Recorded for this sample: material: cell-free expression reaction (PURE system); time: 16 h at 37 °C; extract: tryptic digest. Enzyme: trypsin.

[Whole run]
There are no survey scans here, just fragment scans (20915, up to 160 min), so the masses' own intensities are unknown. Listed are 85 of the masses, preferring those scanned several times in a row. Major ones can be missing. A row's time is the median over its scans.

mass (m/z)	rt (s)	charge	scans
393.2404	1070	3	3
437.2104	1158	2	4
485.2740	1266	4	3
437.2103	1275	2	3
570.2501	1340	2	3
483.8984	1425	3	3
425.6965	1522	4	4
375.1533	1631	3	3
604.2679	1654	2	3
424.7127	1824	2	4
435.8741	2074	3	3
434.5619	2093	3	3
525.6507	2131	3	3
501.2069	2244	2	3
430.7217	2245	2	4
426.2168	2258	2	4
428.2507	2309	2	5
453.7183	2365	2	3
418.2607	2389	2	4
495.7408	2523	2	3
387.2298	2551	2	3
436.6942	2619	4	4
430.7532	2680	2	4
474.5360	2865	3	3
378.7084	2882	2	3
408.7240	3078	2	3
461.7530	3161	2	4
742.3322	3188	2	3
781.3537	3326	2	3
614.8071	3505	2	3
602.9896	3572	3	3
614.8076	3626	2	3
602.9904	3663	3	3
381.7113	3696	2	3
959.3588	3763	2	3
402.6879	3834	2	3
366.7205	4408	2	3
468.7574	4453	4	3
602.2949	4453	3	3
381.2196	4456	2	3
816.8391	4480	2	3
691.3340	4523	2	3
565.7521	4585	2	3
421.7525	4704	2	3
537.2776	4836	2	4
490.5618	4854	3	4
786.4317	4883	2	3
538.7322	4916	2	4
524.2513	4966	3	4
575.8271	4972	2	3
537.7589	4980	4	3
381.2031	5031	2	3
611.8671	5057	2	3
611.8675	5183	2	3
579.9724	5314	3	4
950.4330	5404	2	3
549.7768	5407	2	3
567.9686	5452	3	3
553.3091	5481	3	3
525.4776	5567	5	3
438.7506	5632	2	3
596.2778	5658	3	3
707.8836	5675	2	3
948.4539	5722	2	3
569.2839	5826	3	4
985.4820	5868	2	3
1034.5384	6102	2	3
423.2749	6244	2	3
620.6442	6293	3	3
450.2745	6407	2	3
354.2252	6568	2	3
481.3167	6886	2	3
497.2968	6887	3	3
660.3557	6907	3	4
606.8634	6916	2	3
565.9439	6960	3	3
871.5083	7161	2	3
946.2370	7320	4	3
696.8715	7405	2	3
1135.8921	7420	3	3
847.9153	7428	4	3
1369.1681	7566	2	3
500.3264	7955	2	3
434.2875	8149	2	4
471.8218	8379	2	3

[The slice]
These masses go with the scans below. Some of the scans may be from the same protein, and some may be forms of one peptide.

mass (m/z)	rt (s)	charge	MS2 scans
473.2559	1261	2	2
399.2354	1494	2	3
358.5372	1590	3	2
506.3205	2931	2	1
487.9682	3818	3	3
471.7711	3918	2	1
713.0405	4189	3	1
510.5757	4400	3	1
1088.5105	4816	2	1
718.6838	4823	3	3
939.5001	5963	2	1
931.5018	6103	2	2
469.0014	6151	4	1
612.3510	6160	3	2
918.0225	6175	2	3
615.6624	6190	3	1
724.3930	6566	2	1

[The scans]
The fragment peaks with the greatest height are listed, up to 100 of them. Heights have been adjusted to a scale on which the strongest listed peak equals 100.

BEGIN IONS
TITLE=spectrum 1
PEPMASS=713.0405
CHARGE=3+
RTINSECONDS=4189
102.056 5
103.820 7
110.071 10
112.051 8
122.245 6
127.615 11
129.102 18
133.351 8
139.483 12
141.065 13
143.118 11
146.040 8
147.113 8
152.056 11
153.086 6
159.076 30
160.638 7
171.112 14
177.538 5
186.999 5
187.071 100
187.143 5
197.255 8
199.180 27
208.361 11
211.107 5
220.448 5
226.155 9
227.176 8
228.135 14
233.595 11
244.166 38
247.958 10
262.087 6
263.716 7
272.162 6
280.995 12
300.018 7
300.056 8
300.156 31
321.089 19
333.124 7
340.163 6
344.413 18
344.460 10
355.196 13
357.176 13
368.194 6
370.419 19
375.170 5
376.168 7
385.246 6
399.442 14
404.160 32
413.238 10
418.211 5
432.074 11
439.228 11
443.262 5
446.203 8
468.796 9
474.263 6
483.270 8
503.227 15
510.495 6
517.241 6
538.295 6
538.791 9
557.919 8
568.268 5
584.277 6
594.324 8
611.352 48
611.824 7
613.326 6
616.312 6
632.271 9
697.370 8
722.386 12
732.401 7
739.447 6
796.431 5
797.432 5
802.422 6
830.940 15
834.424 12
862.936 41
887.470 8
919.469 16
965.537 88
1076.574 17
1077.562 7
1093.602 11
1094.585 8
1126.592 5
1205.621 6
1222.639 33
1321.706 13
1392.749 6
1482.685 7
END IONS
Ion assignments: 147.113 = y1 +K, 244.166 = y2 +P, 443.262 = y4 +AQ, 611.352 = y6 +PA, 739.447 = y7 +K, 965.537 = y9 +PE, 483.270 = y9^2, 1093.602 = y10 +Q, 1222.639 = y11 +E, 611.824 = y11^2, 1321.706 = y12 +V, 1392.749 = y13 +A, 732.401 = y14^2 +A, 834.424 = y16^2 +GM[+15.9949], 862.936 = y17^2 +G, 919.469 = y18^2 +L, 187.071 = b2 +GE, 300.156 = b3 +I, 413.238 = b4 +L, 129.102 = y1-H2O, 226.155 = y2-H2O, 355.196 = y3-NH3, 594.324 = y6-NH3, 1076.574 = y10-NH3, 538.295 = y10-H2O^2, 538.791 = y10-NH3^2, 1205.621 = y11-NH3, 802.422 = y16-CH4SO^2, 830.940 = y17-CH4SO^2, 159.076 = a2, 272.162 = a3, 385.246 = a4, 143.118 = int LG-CO, 171.112 = int LG, 199.180 = int IL-CO, 227.176 = int IL, 228.135 = int LGG, 262.087 = int GGM[+15.9949], 333.124 = int GGM[+15.9949]A, 357.176 = int VEQ, 368.194 = int PAAQ, 375.170 = int LGGM[+15.9949], 102.056 = imm E
Sequence: GEILGGM[+15.9949]AAVEQPEKPAAQPK (99%)
Source protein: Small ribosomal subunit protein uS3 (rpsC, P0A7V5, Escherichia coli)

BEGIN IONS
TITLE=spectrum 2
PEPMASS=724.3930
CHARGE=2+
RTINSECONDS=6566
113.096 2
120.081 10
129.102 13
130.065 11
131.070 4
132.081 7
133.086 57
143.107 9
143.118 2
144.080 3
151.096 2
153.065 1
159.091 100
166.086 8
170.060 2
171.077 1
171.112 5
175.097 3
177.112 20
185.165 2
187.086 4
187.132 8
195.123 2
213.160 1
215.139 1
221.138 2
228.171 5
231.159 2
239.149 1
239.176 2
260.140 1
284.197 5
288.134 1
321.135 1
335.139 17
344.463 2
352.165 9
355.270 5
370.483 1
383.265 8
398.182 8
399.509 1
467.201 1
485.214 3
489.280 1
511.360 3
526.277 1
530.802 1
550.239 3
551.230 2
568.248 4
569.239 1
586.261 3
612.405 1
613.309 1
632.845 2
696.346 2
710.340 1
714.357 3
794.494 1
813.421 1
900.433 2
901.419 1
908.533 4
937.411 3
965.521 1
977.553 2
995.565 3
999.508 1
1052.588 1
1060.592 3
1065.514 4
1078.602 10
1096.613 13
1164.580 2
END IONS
Ion assignments: 166.086 = y1 +F, 352.165 = y2 +W, 937.411 = y7, 1065.514 = y8 +K, 1164.580 = y9 +V, 171.112 = b2 +LG, 284.197 = b3 +I, 383.265 = b4 +V, 511.360 = b5 +K, 794.494 = b7 +PW, 908.533 = b8 +N, 995.565 = b9 +S, 1096.613 = b10 +T, 977.553 = b9-H2O, 489.280 = b9-H2O^2, 1078.602 = b10-H2O, 632.845 = b11-H2O^2, 143.118 = a2, 355.270 = a4, 185.165 = int IV-CO, 213.160 = int IV, 228.171 = int VK, 260.140 = int TW-CO, 288.134 = int TW, 398.182 = int PWN, 485.214 = int PWNS, 526.277 = int KPWN, 586.261 = int PWNST, 120.081 = imm F, 159.091 = imm W
Sequence: LGIVKPWNSTWF (99%)
Source protein: Small ribosomal subunit protein uS3 (rpsC, P0A7V5, Escherichia coli)

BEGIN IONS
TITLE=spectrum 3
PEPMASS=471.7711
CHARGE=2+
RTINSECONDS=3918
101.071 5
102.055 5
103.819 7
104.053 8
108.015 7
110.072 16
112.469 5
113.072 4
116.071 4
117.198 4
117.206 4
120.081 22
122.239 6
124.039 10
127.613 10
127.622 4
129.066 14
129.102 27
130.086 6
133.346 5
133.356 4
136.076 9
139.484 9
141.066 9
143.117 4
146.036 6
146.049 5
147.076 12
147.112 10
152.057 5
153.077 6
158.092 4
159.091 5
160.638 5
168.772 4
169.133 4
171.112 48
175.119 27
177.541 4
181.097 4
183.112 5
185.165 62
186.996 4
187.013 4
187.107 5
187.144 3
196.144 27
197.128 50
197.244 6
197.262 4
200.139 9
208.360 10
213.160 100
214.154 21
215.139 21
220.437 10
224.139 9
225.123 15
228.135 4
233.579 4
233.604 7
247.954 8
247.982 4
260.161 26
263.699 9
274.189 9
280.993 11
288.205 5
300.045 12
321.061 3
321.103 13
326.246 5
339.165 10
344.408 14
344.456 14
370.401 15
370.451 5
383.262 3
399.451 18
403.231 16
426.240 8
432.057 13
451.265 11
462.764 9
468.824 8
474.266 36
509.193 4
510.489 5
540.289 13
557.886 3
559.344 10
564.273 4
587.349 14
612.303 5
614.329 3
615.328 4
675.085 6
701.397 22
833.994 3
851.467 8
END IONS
Ion assignments: 175.119 = y1 +R, 274.189 = y2 +V, 403.231 = y3 +E, 474.266 = y4 +A, 587.349 = y5 +I, 701.397 = y6 +N, 158.092 = y1-NH3, 224.139 = b2-H2O, 225.123 = b2-NH3, 339.165 = b3-NH3, 451.265 = b4-H2O, 101.071 = a1, 214.154 = a2, 462.764 = p-H2O^2, 102.055 = imm E
Sequence: QINIAEVR (99%)
Source protein: Small ribosomal subunit protein uS3 (rpsC, P0A7V5, Escherichia coli)

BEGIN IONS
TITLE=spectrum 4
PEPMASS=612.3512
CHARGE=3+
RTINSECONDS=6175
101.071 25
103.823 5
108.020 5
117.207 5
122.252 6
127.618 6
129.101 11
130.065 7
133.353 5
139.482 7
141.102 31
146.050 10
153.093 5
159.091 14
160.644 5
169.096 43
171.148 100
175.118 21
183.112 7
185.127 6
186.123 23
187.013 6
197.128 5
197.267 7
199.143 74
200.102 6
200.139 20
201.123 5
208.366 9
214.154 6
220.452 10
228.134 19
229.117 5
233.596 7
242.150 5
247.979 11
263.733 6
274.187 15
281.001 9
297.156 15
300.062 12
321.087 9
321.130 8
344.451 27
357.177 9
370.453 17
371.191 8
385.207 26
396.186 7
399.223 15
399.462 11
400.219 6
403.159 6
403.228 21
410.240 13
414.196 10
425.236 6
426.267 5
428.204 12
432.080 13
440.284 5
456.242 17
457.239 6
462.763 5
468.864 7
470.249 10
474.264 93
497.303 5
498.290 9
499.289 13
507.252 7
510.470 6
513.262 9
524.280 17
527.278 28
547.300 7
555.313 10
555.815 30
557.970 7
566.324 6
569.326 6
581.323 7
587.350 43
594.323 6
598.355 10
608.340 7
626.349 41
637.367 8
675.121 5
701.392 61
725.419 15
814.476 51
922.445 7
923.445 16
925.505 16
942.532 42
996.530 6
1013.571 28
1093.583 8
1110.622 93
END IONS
Relative to scan 3, this peptide measures about 892.50 Da heavier. Recurring here: scan 3's y1, y2, y3, y4, y5 and y6.
Ion assignments: 175.118 = y1 +R, 274.187 = y2 +V, 403.228 = y3 +E, 474.264 = y4 +A, 587.350 = y5 +I, 701.392 = y6 +N, 814.476 = y7 +I, 942.532 = y8 +Q, 1013.571 = y9 +A, 1110.622 = y10 +P, 555.815 = y10^2, 199.143 = b2 +VV, 385.207 = b4 +AD, 498.290 = b5 +I, 569.326 = b6 +A, 626.349 = b7 +G, 725.419 = b8 +V, 457.239 = y4-NH3, 925.505 = y8-NH3, 462.763 = y8-H2O^2, 547.300 = y10-NH3^2, 608.340 = b7-H2O, 171.148 = a2, 598.355 = a7, 141.102 = int PA-CO, 169.096 = int PA, 185.127 = int IA, 197.128 = int VP, 200.102 = int AQ, 200.139 = int IN-CO, 201.123 = int DI-CO, 214.154 = int QI-CO, 228.134 = int IN, 229.117 = int DI, 242.150 = int QI, 297.156 = int PAQ, 357.177 = int DIAG, 371.191 = int ADIA, 399.223 = int VADI, 410.240 = int PAQI, 524.280 = int PAQIN, 637.367 = int PAQINI, 101.071 = imm Q
Sequence: VVADIAGVPAQINIAEVR (99%)
Source protein: Small ribosomal subunit protein uS3 (rpsC, P0A7V5, Escherichia coli)

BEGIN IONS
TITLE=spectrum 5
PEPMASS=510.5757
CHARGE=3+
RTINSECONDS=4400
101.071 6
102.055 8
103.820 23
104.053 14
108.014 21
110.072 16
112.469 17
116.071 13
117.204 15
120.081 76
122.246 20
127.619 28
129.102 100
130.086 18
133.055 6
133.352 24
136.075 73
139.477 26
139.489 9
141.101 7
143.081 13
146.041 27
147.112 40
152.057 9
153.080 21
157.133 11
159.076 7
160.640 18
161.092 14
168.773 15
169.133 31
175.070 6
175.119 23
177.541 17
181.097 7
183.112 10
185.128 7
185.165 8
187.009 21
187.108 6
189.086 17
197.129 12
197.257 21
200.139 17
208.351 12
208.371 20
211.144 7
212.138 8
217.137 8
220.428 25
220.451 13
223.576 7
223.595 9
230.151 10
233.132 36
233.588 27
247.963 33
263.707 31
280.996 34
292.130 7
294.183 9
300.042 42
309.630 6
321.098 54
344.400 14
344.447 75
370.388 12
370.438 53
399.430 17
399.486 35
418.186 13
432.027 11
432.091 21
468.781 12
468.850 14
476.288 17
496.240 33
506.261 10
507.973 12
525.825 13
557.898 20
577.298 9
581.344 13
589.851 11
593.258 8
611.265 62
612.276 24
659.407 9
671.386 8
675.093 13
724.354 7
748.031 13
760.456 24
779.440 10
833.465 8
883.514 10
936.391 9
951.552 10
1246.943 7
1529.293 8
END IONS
Ion assignments: 147.112 = y1 +K, 294.183 = y2 +F, 496.240 = y4 +SD, 611.265 = y5 +D, 724.354 = y6 +L, 230.151 = b2 +TK, 506.261 = b4 +EF, 577.298 = b5 +A, 129.102 = y1-H2O, 130.086 = y1-NH3, 593.258 = y5-H2O, 936.391 = y8-NH3, 212.138 = b2-H2O, 102.055 = imm E, 120.081 = imm F
Sequence: TKEFADNLDSDFK (99%)
Source protein: Small ribosomal subunit protein uS3 (rpsC, P0A7V5, Escherichia coli)

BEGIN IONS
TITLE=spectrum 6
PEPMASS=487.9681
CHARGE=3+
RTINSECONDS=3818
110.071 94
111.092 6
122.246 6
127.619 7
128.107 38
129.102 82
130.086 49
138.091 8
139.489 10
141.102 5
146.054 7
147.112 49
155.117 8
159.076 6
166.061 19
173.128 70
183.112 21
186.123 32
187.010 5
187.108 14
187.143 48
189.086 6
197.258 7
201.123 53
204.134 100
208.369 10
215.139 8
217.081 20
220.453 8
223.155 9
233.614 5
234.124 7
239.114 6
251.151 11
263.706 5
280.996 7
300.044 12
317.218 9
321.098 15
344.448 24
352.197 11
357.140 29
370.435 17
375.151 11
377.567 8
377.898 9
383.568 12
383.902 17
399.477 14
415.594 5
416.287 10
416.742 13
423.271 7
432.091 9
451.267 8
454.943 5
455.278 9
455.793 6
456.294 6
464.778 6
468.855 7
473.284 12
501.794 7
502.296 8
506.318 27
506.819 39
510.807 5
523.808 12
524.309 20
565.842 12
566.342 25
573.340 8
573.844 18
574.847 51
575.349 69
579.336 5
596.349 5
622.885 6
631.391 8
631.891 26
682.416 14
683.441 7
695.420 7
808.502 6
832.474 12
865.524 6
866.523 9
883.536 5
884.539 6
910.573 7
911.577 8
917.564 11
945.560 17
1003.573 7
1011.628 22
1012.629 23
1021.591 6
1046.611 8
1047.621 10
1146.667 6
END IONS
Ion assignments: 147.112 = y1 +K, 204.134 = y2 +G, 317.218 = y3 +I, 416.287 = y4 +V, 683.441 = y7 +PGI, 910.573 = y9 +AR, 455.793 = y9^2, 1011.628 = y10 +T, 506.318 = y10^2, 574.847 = y11^2 +H, 383.568 = y11^3, 631.391 = y12^2 +I, 454.943 = y13^3 +T, 201.123 = b2 +VT, 451.267 = b4 +IH, 1046.611 = b10, 523.808 = b10^2, 573.340 = b11^2 +V, 129.102 = y1-H2O, 130.086 = y1-NH3, 186.123 = y2-H2O, 187.108 = y2-NH3, 565.842 = y11-H2O^2, 566.342 = y11-NH3^2, 622.885 = y12-NH3^2, 183.112 = b2-H2O, 173.128 = a2, 423.271 = a4, 187.143 = int TI-CO, 215.139 = int TI, 223.155 = int IH-CO, 239.114 = int HT, 251.151 = int IH, 352.197 = int TIH, 110.071 = imm H, 455.278 = y13^3 isotope, 456.294 = y9^2 isotope, 575.349 = y11^2 isotope, 911.577 = y9 isotope, 1012.629 = y10 isotope, 1047.621 = b10 isotope
Sequence: VTIHTARPGIVIGK (99%)
Source protein: Small ribosomal subunit protein uS3 (rpsC, P0A7V5, Escherichia coli)

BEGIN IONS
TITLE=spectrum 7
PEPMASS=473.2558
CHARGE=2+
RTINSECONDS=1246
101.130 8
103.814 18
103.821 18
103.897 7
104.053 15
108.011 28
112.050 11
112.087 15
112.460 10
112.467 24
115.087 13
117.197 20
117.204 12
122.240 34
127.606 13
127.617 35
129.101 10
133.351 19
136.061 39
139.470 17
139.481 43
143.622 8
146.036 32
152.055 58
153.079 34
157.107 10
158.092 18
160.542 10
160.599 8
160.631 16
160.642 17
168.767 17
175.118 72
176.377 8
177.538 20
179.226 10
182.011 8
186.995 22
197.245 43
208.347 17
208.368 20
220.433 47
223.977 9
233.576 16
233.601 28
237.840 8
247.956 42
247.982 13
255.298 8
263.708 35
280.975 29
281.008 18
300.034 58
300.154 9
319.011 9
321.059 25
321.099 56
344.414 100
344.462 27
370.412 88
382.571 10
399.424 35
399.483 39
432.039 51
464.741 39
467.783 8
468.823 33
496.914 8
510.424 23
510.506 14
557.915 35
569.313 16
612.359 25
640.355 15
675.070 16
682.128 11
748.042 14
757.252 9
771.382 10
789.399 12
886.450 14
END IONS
Ion assignments: 175.118 = y1 +R, 789.399 = y7, 569.313 = b5, 640.355 = b6 +A, 771.382 = b7 +M, 157.107 = y1-H2O, 158.092 = y1-NH3, 464.741 = p-NH3^2, 104.053 = imm M, 112.087 = imm R-NH3
Sequence: RAVQNAMR (90%)
Source protein: Small ribosomal subunit protein uS3 (rpsC, P0A7V5, Escherichia coli)

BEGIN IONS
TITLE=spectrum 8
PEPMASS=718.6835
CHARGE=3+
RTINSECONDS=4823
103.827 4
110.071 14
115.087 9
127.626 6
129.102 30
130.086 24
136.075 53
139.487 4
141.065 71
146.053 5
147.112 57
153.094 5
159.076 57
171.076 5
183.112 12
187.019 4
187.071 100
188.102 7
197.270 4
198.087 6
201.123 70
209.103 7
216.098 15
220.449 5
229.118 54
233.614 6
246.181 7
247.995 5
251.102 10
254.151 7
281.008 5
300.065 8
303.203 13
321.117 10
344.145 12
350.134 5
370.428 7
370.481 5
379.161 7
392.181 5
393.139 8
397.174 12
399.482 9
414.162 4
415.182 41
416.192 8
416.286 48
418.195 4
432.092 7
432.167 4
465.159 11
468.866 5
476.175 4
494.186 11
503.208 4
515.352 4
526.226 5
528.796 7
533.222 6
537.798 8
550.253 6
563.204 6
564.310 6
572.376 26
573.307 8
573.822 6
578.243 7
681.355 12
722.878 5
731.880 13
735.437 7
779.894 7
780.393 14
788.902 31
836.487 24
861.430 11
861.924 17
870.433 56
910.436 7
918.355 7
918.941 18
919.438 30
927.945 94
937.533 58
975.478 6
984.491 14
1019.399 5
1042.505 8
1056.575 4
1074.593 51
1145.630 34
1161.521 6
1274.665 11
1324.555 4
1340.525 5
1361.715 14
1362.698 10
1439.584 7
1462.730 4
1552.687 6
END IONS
Ion assignments: 147.112 = y1 +K, 246.181 = y2 +V, 303.203 = y3 +G, 416.286 = y4 +I, 515.352 = y5 +V, 572.376 = y6 +G, 735.437 = y7 +Y, 836.487 = y8 +T, 937.533 = y9 +T, 1074.593 = y10 +H, 537.798 = y10^2, 1145.630 = y11 +A, 1274.665 = y12 +E, 1361.715 = y13 +S, 681.355 = y13^2, 731.880 = y14^2 +T, 788.902 = y15^2 +N, 870.433 = y16^2 +Y, 927.945 = y17^2 +D, 984.491 = y18^2 +I, 187.071 = b2 +AD, 415.182 = b4 +ID, 578.243 = b5 +Y, 129.102 = y1-H2O, 130.086 = y1-NH3, 1056.575 = y10-H2O, 528.796 = y10-H2O^2, 564.310 = y11-H2O^2, 722.878 = y14-H2O^2, 779.894 = y15-H2O^2, 780.393 = y15-NH3^2, 861.430 = y16-H2O^2, 861.924 = y16-NH3^2, 918.941 = y17-H2O^2, 919.438 = y17-NH3^2, 975.478 = y18-H2O^2, 397.174 = b4-H2O, 159.076 = a2, 550.253 = a5, 188.102 = int NT-CO, 198.087 = int NT-H2O, 201.123 = int DI-CO, 209.103 = int AH, 216.098 = int NT, 229.118 = int DI, 344.145 = int DID, 379.161 = int YNT, 392.181 = int IDY, 393.139 = int DYN, 494.186 = int DYNT, 110.071 = imm H, 136.075 = imm Y
Sequence: ADIDYNTSEAHTTYGVIGVK (99%)
Source protein: Small ribosomal subunit protein uS3 (rpsC, P0A7V5, Escherichia coli)

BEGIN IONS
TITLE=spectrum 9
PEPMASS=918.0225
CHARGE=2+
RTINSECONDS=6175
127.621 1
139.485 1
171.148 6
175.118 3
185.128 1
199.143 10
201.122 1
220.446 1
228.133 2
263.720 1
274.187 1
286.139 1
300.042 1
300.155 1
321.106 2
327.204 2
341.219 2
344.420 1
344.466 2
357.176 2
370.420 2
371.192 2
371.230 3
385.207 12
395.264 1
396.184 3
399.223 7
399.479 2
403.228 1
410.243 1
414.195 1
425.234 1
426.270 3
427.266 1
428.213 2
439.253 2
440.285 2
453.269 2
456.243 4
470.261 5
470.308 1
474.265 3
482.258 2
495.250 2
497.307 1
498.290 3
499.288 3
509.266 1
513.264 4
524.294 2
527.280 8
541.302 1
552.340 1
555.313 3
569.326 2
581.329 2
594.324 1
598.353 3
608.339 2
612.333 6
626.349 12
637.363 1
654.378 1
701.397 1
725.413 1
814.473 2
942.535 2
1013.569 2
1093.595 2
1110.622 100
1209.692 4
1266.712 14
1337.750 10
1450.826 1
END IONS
The same neutral mass as scan 4, in a different charge state and at about the same time. The peaks in common include scan 4's y2, y3, y4, y6, y7, y8, y9 and y10.
Ion assignments: 175.118 = y1 +R, 274.187 = y2 +V, 403.228 = y3 +E, 474.265 = y4 +A, 701.397 = y6 +NI, 814.473 = y7 +I, 942.535 = y8 +Q, 1013.569 = y9 +A, 1110.622 = y10 +P, 1209.692 = y11 +V, 1266.712 = y12 +G, 1337.750 = y13 +A, 1450.826 = y14 +I, 199.143 = b2 +VV, 385.207 = b4 +AD, 498.290 = b5 +I, 569.326 = b6 +A, 626.349 = b7 +G, 725.413 = b8 +V, 1093.595 = y10-NH3, 608.339 = b7-H2O, 171.148 = a2, 598.353 = a7, 185.128 = int IA, 228.133 = int IN, 286.139 = int VAD, 300.155 = int ADI, 341.219 = int INI, 357.176 = int DIAG, 371.192 = int ADIA, 399.223 = int VADI, 428.213 = int NIAE, 637.363 = int PAQINI
Sequence: VVADIAGVPAQINIAEVR (99%)
Source protein: Small ribosomal subunit protein uS3 (rpsC, P0A7V5, Escherichia coli)

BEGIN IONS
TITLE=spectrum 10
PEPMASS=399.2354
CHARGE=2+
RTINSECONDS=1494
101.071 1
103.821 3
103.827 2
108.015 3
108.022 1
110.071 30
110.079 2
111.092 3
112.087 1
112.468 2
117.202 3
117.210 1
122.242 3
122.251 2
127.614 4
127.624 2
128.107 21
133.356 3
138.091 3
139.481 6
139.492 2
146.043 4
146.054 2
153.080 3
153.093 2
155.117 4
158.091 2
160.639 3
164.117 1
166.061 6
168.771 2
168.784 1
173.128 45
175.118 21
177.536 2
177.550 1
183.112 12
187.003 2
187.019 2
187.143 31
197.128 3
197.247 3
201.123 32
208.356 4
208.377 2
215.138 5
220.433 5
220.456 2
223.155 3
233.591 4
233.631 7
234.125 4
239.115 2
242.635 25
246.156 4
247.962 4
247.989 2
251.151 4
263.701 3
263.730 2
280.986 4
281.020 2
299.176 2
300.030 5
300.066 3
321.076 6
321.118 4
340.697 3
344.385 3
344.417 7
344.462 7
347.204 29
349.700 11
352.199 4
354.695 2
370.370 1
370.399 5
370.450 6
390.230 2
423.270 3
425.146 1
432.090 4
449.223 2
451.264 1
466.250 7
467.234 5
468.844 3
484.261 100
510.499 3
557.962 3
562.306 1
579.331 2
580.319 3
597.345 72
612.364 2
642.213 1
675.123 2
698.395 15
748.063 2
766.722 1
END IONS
Relative to scan 6, this peptide measures about 664.43 Da lighter. Shared peaks include that scan's b2 and b4. Moved by the same mass, divided by the ion's charge: that scan's y10 to 347.204 (y3 here), y11^2 to 242.635 (y4^2 here), y12^2 to 299.176 (y5^2 here).
Ion assignments: 175.118 = y1 +R, 246.156 = y2 +A, 347.204 = y3 +T, 484.261 = y4 +H, 242.635 = y4^2, 597.345 = y5 +I, 299.176 = y5^2, 698.395 = y6 +T, 349.700 = y6^2, 201.123 = b2 +VT, 451.264 = b4 +IH, 158.091 = y1-NH3, 466.250 = y4-H2O, 467.234 = y4-NH3, 233.631 = y4-H2O^2, 234.125 = y4-NH3^2, 579.331 = y5-H2O, 580.319 = y5-NH3, 340.697 = y6-H2O^2, 183.112 = b2-H2O, 173.128 = a2, 423.270 = a4, 390.230 = p-H2O^2, 187.143 = int TI-CO, 197.128 = int TI-H2O, 215.138 = int TI, 223.155 = int IH-CO, 239.115 = int HT, 251.151 = int IH, 352.199 = int TIH, 110.071 = imm H, 112.087 = imm R-NH3
Sequence: VTIHTAR (99%)
Source protein: Small ribosomal subunit protein uS3 (rpsC, P0A7V5, Escherichia coli)

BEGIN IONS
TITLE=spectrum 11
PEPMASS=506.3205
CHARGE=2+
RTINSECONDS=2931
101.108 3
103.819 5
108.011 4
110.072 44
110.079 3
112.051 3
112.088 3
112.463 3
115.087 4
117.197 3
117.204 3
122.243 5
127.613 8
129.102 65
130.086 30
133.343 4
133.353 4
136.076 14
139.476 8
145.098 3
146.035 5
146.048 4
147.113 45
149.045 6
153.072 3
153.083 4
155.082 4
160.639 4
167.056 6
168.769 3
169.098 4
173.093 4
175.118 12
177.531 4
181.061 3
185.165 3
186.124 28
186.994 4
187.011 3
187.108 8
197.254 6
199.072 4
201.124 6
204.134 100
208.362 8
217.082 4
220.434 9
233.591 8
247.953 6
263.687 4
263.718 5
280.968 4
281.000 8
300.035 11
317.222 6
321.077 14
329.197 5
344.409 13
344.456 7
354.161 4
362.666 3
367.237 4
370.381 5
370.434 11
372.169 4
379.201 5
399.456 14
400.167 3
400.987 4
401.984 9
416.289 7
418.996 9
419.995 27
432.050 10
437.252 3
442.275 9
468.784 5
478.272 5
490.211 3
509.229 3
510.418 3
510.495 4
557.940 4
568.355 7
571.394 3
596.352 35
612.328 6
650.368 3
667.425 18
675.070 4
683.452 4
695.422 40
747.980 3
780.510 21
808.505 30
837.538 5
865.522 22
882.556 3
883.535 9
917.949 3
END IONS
Against scan 6, the neutral mass is about 450.26 Da lighter. The peaks in common include scan 6's y1, y2, y3, y4 and y7. Moved by the same mass: that scan's b10 to 596.352 (b6 here).
Ion assignments: 147.113 = y1 +K, 204.134 = y2 +G, 317.222 = y3 +I, 416.289 = y4 +V, 683.452 = y7 +PGI, 173.093 = b2 +TA, 329.197 = b3 +R, 596.352 = b6 +PGI, 695.422 = b7 +V, 808.505 = b8 +I, 865.522 = b9 +G, 129.102 = y1-H2O, 130.086 = y1-NH3, 186.124 = y2-H2O, 187.108 = y2-NH3, 155.082 = b2-H2O, 145.098 = a2, 568.355 = a6, 667.425 = a7, 780.510 = a8, 837.538 = a9, 367.237 = int PGIV, 101.108 = imm K, 112.088 = imm R-NH3
Sequence: TARPGIVIGK (99%)
Source protein: Small ribosomal subunit protein uS3 (rpsC, P0A7V5, Escherichia coli)

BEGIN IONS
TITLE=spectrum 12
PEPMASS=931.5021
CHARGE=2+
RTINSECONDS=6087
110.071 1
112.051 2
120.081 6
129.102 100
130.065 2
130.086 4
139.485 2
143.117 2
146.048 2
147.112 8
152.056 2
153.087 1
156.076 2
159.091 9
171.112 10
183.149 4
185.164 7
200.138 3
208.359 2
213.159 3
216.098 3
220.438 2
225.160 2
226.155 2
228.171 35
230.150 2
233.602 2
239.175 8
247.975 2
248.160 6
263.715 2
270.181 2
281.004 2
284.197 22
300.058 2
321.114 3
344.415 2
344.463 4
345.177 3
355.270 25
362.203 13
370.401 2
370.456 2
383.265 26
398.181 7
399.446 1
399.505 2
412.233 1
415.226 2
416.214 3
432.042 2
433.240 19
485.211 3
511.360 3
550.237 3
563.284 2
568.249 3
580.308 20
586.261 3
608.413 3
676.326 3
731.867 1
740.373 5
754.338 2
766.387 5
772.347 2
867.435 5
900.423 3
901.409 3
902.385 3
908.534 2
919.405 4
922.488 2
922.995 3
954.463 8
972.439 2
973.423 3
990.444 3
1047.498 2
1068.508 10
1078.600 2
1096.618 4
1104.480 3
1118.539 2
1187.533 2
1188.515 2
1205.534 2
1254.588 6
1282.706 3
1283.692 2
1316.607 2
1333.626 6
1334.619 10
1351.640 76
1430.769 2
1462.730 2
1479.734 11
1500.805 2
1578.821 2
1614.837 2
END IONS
Compared with scan 2, the neutral mass is about 414.22 Da heavier. The peaks in common include scan 2's b2, b3, b4, b5, b8 and b10. Shifted by that mass: that scan's y1 to 580.308 (y5 here), y2 to 766.387 (y6 here), y7 to 1351.640 (y11 here), y8 to 1479.734 (y12 here).
Ion assignments: 147.112 = y1 +K, 248.160 = y2 +T, 362.203 = y3 +N, 433.240 = y4 +A, 580.308 = y5 +F, 766.387 = y6 +W, 867.435 = y7 +T, 954.463 = y8 +S, 1068.508 = y9 +N, 1254.588 = y10 +W, 1351.640 = y11 +P, 676.326 = y11^2, 1479.734 = y12 +K, 740.373 = y12^2, 171.112 = b2 +LG, 284.197 = b3 +I, 383.265 = b4 +V, 511.360 = b5 +K, 608.413 = b6 +P, 908.534 = b8 +WN, 1096.618 = b10 +ST, 1500.805 = b13 +WFA, 1614.837 = b14 +N, 129.102 = y1-H2O, 130.086 = y1-NH3, 230.150 = y2-H2O, 345.177 = y3-NH3, 415.226 = y4-H2O, 416.214 = y4-NH3, 563.284 = y5-NH3, 1333.626 = y11-H2O, 1334.619 = y11-NH3, 1078.600 = b10-H2O, 143.117 = a2, 355.270 = a4, 922.488 = p-H2O^2, 922.995 = p-NH3^2, 185.164 = int IV-CO, 213.159 = int IV, 216.098 = int NT, 226.155 = int KP, 228.171 = int VK, 270.181 = int GIV, 398.181 = int PWN, 412.233 = int KPW, 485.211 = int PWNS, 586.261 = int PWNST, 120.081 = imm F, 159.091 = imm W
Sequence: LGIVKPWNSTWFANTK (99%)
Source protein: Small ribosomal subunit protein uS3 (rpsC, P0A7V5, Escherichia coli)

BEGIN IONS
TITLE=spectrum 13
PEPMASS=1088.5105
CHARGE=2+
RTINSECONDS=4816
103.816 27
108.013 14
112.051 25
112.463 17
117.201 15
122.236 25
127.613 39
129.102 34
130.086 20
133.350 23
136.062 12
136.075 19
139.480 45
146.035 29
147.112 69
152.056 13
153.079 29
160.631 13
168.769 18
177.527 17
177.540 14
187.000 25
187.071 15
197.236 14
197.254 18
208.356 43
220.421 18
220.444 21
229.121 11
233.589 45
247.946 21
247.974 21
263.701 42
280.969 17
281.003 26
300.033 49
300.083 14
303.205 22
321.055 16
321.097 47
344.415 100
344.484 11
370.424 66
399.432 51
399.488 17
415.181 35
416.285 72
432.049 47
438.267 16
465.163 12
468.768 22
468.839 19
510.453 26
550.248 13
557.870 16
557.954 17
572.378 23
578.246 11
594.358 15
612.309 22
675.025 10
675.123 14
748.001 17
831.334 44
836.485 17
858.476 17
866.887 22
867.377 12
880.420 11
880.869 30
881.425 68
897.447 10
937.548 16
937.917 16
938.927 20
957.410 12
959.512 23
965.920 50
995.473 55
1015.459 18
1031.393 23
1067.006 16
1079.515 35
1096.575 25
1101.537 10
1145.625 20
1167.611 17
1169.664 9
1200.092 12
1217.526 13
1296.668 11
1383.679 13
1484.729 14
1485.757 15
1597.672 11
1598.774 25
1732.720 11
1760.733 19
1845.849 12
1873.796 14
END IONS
Compared with scan 8, the neutral mass is about 21.98 Da heavier. The peaks in common include that scan's b5, y1, y3, y4, y6, y8, y9 and y11. Moved by the same mass, divided by the ion's charge: that scan's y12 to 1296.668, y13 to 1383.679, y16^2 to 881.425, y17^2 to 938.927, y18^2 to 995.473.
Ion assignments: 147.112 = y1 +K, 303.205 = y3 +GV, 416.285 = y4 +I, 572.378 = y6 +GV, 836.485 = y8 +TY, 937.548 = y9 +T, 1145.625 = y11 +AH, 1296.668 = y12 +E[+21.9819], 1383.679 = y13 +S, 1484.729 = y14 +T, 1598.774 = y15 +N, 881.425 = y16^2 +Y, 938.927 = y17^2 +D, 995.473 = y18^2 +I, 187.071 = b2 +AD, 415.181 = b4 +ID, 578.246 = b5 +Y, 1031.393 = b9, 831.334 = b15^2, 1760.733 = b16 +V, 880.869 = b16^2, 1873.796 = b17 +I, 965.920 = b18^2 +G, 1015.459 = b19^2 +V, 129.102 = y1-H2O, 130.086 = y1-NH3, 957.410 = b18-NH3^2, 550.248 = a5, 1079.515 = p-H2O^2, 136.075 = imm Y
Sequence: ADIDYNTSEAHTTYGVIGVK with a sodium ion in place of a proton (+21.982 Da) (unlocalised) (90%)
Source protein: Small ribosomal subunit protein uS3 (rpsC, P0A7V5, Escherichia coli)

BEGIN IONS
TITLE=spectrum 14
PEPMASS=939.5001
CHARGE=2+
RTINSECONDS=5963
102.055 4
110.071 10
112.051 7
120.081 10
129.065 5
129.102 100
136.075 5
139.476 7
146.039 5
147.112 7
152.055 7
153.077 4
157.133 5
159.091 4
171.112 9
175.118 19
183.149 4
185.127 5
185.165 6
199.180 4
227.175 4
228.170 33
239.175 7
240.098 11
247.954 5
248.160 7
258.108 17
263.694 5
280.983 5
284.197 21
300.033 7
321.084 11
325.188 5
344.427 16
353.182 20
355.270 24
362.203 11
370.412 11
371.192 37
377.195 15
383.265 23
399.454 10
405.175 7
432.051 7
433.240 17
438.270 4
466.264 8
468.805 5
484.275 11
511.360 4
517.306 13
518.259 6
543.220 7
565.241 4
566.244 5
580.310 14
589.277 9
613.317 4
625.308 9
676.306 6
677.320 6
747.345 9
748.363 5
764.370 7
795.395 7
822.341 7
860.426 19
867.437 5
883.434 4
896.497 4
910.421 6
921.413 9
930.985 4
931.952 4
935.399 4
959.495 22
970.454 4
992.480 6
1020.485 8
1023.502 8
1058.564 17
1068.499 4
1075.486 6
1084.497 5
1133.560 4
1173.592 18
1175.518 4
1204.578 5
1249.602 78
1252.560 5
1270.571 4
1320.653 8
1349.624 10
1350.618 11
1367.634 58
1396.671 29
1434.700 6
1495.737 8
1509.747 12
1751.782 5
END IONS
Compared with scan 12, the neutral mass is about 16.00 Da heavier. Recurring here: that scan's b3, b4, b5, y1, y2, y3, y4 and y5. Shifted by that mass: that scan's y7 to 883.434, y8 to 970.454, y9 to 1084.497, y10 to 1270.571, y11 to 1367.634.
Ion assignments: 147.112 = y1 +K, 248.160 = y2 +T, 362.203 = y3 +N, 433.240 = y4 +A, 580.310 = y5 +F, 883.434 = y7 +TW[+15.9949], 970.454 = y8 +S, 1084.497 = y9 +N, 1270.571 = y10 +W, 1367.634 = y11 +P, 1495.737 = y12 +K, 748.363 = y12^2, 171.112 = b2 +LG, 284.197 = b3 +I, 383.265 = b4 +V, 511.360 = b5 +K, 129.102 = y1-H2O, 764.370 = y6-H2O, 1252.560 = y10-H2O, 1349.624 = y11-H2O, 1350.618 = y11-NH3, 355.270 = a4, 930.985 = p-NH3^2, 120.081 = imm F, 159.091 = imm W
Sequence: LGIVKPWNSTW[+15.9949]FANTK (60%); or LGIVKPW[+15.9949]NSTWFANTK (10%)
The peaks do not settle the modification site.
Source protein: Small ribosomal subunit protein uS3 (rpsC, P0A7V5, Escherichia coli), if the peptide is right

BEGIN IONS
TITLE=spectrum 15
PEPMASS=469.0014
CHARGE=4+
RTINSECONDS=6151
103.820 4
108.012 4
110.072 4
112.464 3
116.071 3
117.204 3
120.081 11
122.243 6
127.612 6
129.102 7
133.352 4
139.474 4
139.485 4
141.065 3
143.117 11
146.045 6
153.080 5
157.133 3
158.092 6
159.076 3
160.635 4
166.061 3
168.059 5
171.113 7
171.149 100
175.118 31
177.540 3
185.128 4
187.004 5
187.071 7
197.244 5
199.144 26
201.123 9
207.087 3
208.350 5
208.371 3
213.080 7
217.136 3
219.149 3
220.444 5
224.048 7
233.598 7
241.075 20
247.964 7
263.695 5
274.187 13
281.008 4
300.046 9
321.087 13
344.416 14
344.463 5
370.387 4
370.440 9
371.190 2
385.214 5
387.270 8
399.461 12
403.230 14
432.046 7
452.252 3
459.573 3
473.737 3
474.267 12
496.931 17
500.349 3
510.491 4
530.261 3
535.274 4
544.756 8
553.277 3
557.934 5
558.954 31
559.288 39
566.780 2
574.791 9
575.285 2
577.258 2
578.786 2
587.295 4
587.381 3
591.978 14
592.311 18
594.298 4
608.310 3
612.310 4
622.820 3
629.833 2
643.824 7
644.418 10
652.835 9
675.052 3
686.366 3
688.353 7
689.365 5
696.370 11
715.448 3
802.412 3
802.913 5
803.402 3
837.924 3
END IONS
Ion assignments: none made
Sequence: unidentified

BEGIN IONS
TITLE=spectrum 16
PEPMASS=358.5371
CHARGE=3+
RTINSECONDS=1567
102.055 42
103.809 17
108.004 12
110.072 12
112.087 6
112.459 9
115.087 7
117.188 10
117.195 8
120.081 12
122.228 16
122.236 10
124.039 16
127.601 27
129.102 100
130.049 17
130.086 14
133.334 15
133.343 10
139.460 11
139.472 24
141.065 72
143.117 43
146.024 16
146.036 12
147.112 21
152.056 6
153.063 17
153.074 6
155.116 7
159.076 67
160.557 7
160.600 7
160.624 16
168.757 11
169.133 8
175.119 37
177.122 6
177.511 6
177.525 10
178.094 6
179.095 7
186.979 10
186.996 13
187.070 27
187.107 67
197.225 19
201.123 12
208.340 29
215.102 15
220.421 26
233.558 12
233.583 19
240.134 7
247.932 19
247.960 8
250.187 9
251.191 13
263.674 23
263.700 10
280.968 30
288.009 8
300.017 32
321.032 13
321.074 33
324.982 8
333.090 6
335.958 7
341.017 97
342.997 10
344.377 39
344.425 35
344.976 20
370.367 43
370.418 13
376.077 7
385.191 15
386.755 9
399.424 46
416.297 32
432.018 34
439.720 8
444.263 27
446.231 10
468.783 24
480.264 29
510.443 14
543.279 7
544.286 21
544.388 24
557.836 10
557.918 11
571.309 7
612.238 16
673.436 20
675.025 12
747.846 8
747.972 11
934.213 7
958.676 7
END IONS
Ion assignments: 147.112 = y1 +K, 416.297 = y3 +LR, 544.388 = y4 +K, 673.436 = y5 +E, 386.755 = y6^2 +V, 444.263 = y7^2 +D, 187.070 = b2 +GE, 129.102 = y1-H2O, 130.086 = y1-NH3, 159.076 = a2, 102.055 = imm E, 112.087 = imm R-NH3
Sequence: GEDVEKLRK (90%)
Source protein: Small ribosomal subunit protein uS3 (rpsC, P0A7V5, Escherichia coli)

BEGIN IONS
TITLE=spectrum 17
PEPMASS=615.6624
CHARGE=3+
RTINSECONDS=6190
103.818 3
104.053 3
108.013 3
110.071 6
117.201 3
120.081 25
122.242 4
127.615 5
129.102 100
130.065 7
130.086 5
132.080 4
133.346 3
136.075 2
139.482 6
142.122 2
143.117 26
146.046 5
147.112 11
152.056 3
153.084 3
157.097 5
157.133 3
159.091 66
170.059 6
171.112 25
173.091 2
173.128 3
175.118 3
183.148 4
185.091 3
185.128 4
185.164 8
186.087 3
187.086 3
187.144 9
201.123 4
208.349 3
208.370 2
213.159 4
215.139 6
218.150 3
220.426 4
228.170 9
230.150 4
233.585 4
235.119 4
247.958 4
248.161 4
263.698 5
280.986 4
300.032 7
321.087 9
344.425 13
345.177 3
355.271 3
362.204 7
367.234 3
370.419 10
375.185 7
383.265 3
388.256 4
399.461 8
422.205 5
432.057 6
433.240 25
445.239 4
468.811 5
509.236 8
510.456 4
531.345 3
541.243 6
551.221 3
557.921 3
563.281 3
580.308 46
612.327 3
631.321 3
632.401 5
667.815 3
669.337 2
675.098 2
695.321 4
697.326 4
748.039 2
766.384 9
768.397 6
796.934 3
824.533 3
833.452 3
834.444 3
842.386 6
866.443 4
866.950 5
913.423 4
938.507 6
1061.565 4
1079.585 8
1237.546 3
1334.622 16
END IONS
Ion assignments: none made
Sequence: unassigned

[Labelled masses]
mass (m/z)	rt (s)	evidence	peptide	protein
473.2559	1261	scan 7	RAVQNAMR	rpsC
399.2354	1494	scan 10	VTIHTAR	rpsC
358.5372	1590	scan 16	GEDVEKLRK	rpsC
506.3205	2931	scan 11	TARPGIVIGK	rpsC
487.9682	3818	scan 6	VTIHTARPGIVIGK	rpsC
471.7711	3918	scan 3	QINIAEVR	rpsC
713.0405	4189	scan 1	GEILGGM[+15.9949]AAVEQPEKPAAQPK	rpsC
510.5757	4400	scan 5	TKEFADNLDSDFK	rpsC
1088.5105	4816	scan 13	ADIDYNTSEAHTTYGVIGVK, carrying a sodium ion in place of a proton (+21.982 Da) at an undetermined site	rpsC
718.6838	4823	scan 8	ADIDYNTSEAHTTYGVIGVK	rpsC
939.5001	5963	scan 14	LGIVKPWNSTW[+15.9949]FANTK (uncertain)	rpsC, if the peptide is right
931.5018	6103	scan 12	LGIVKPWNSTWFANTK	rpsC
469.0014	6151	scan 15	unknown	-
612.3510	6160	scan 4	VVADIAGVPAQINIAEVR	rpsC
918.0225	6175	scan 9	VVADIAGVPAQINIAEVR	rpsC
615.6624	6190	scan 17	unknown	-
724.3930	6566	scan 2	LGIVKPWNSTWF	rpsC

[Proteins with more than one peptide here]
- Scans 1, 2, 3, 4, 5, 6, 7, 8, 9, 10, 11, 12, 13 and 16: 12 peptides of Small ribosomal subunit protein uS3 (rpsC, P0A7V5, Escherichia coli). These scans cover residues 12-38, 66-79, 81-107, 136-143, 180-199 and 205-225 of its 233 residues. Scan 14 may belong here too.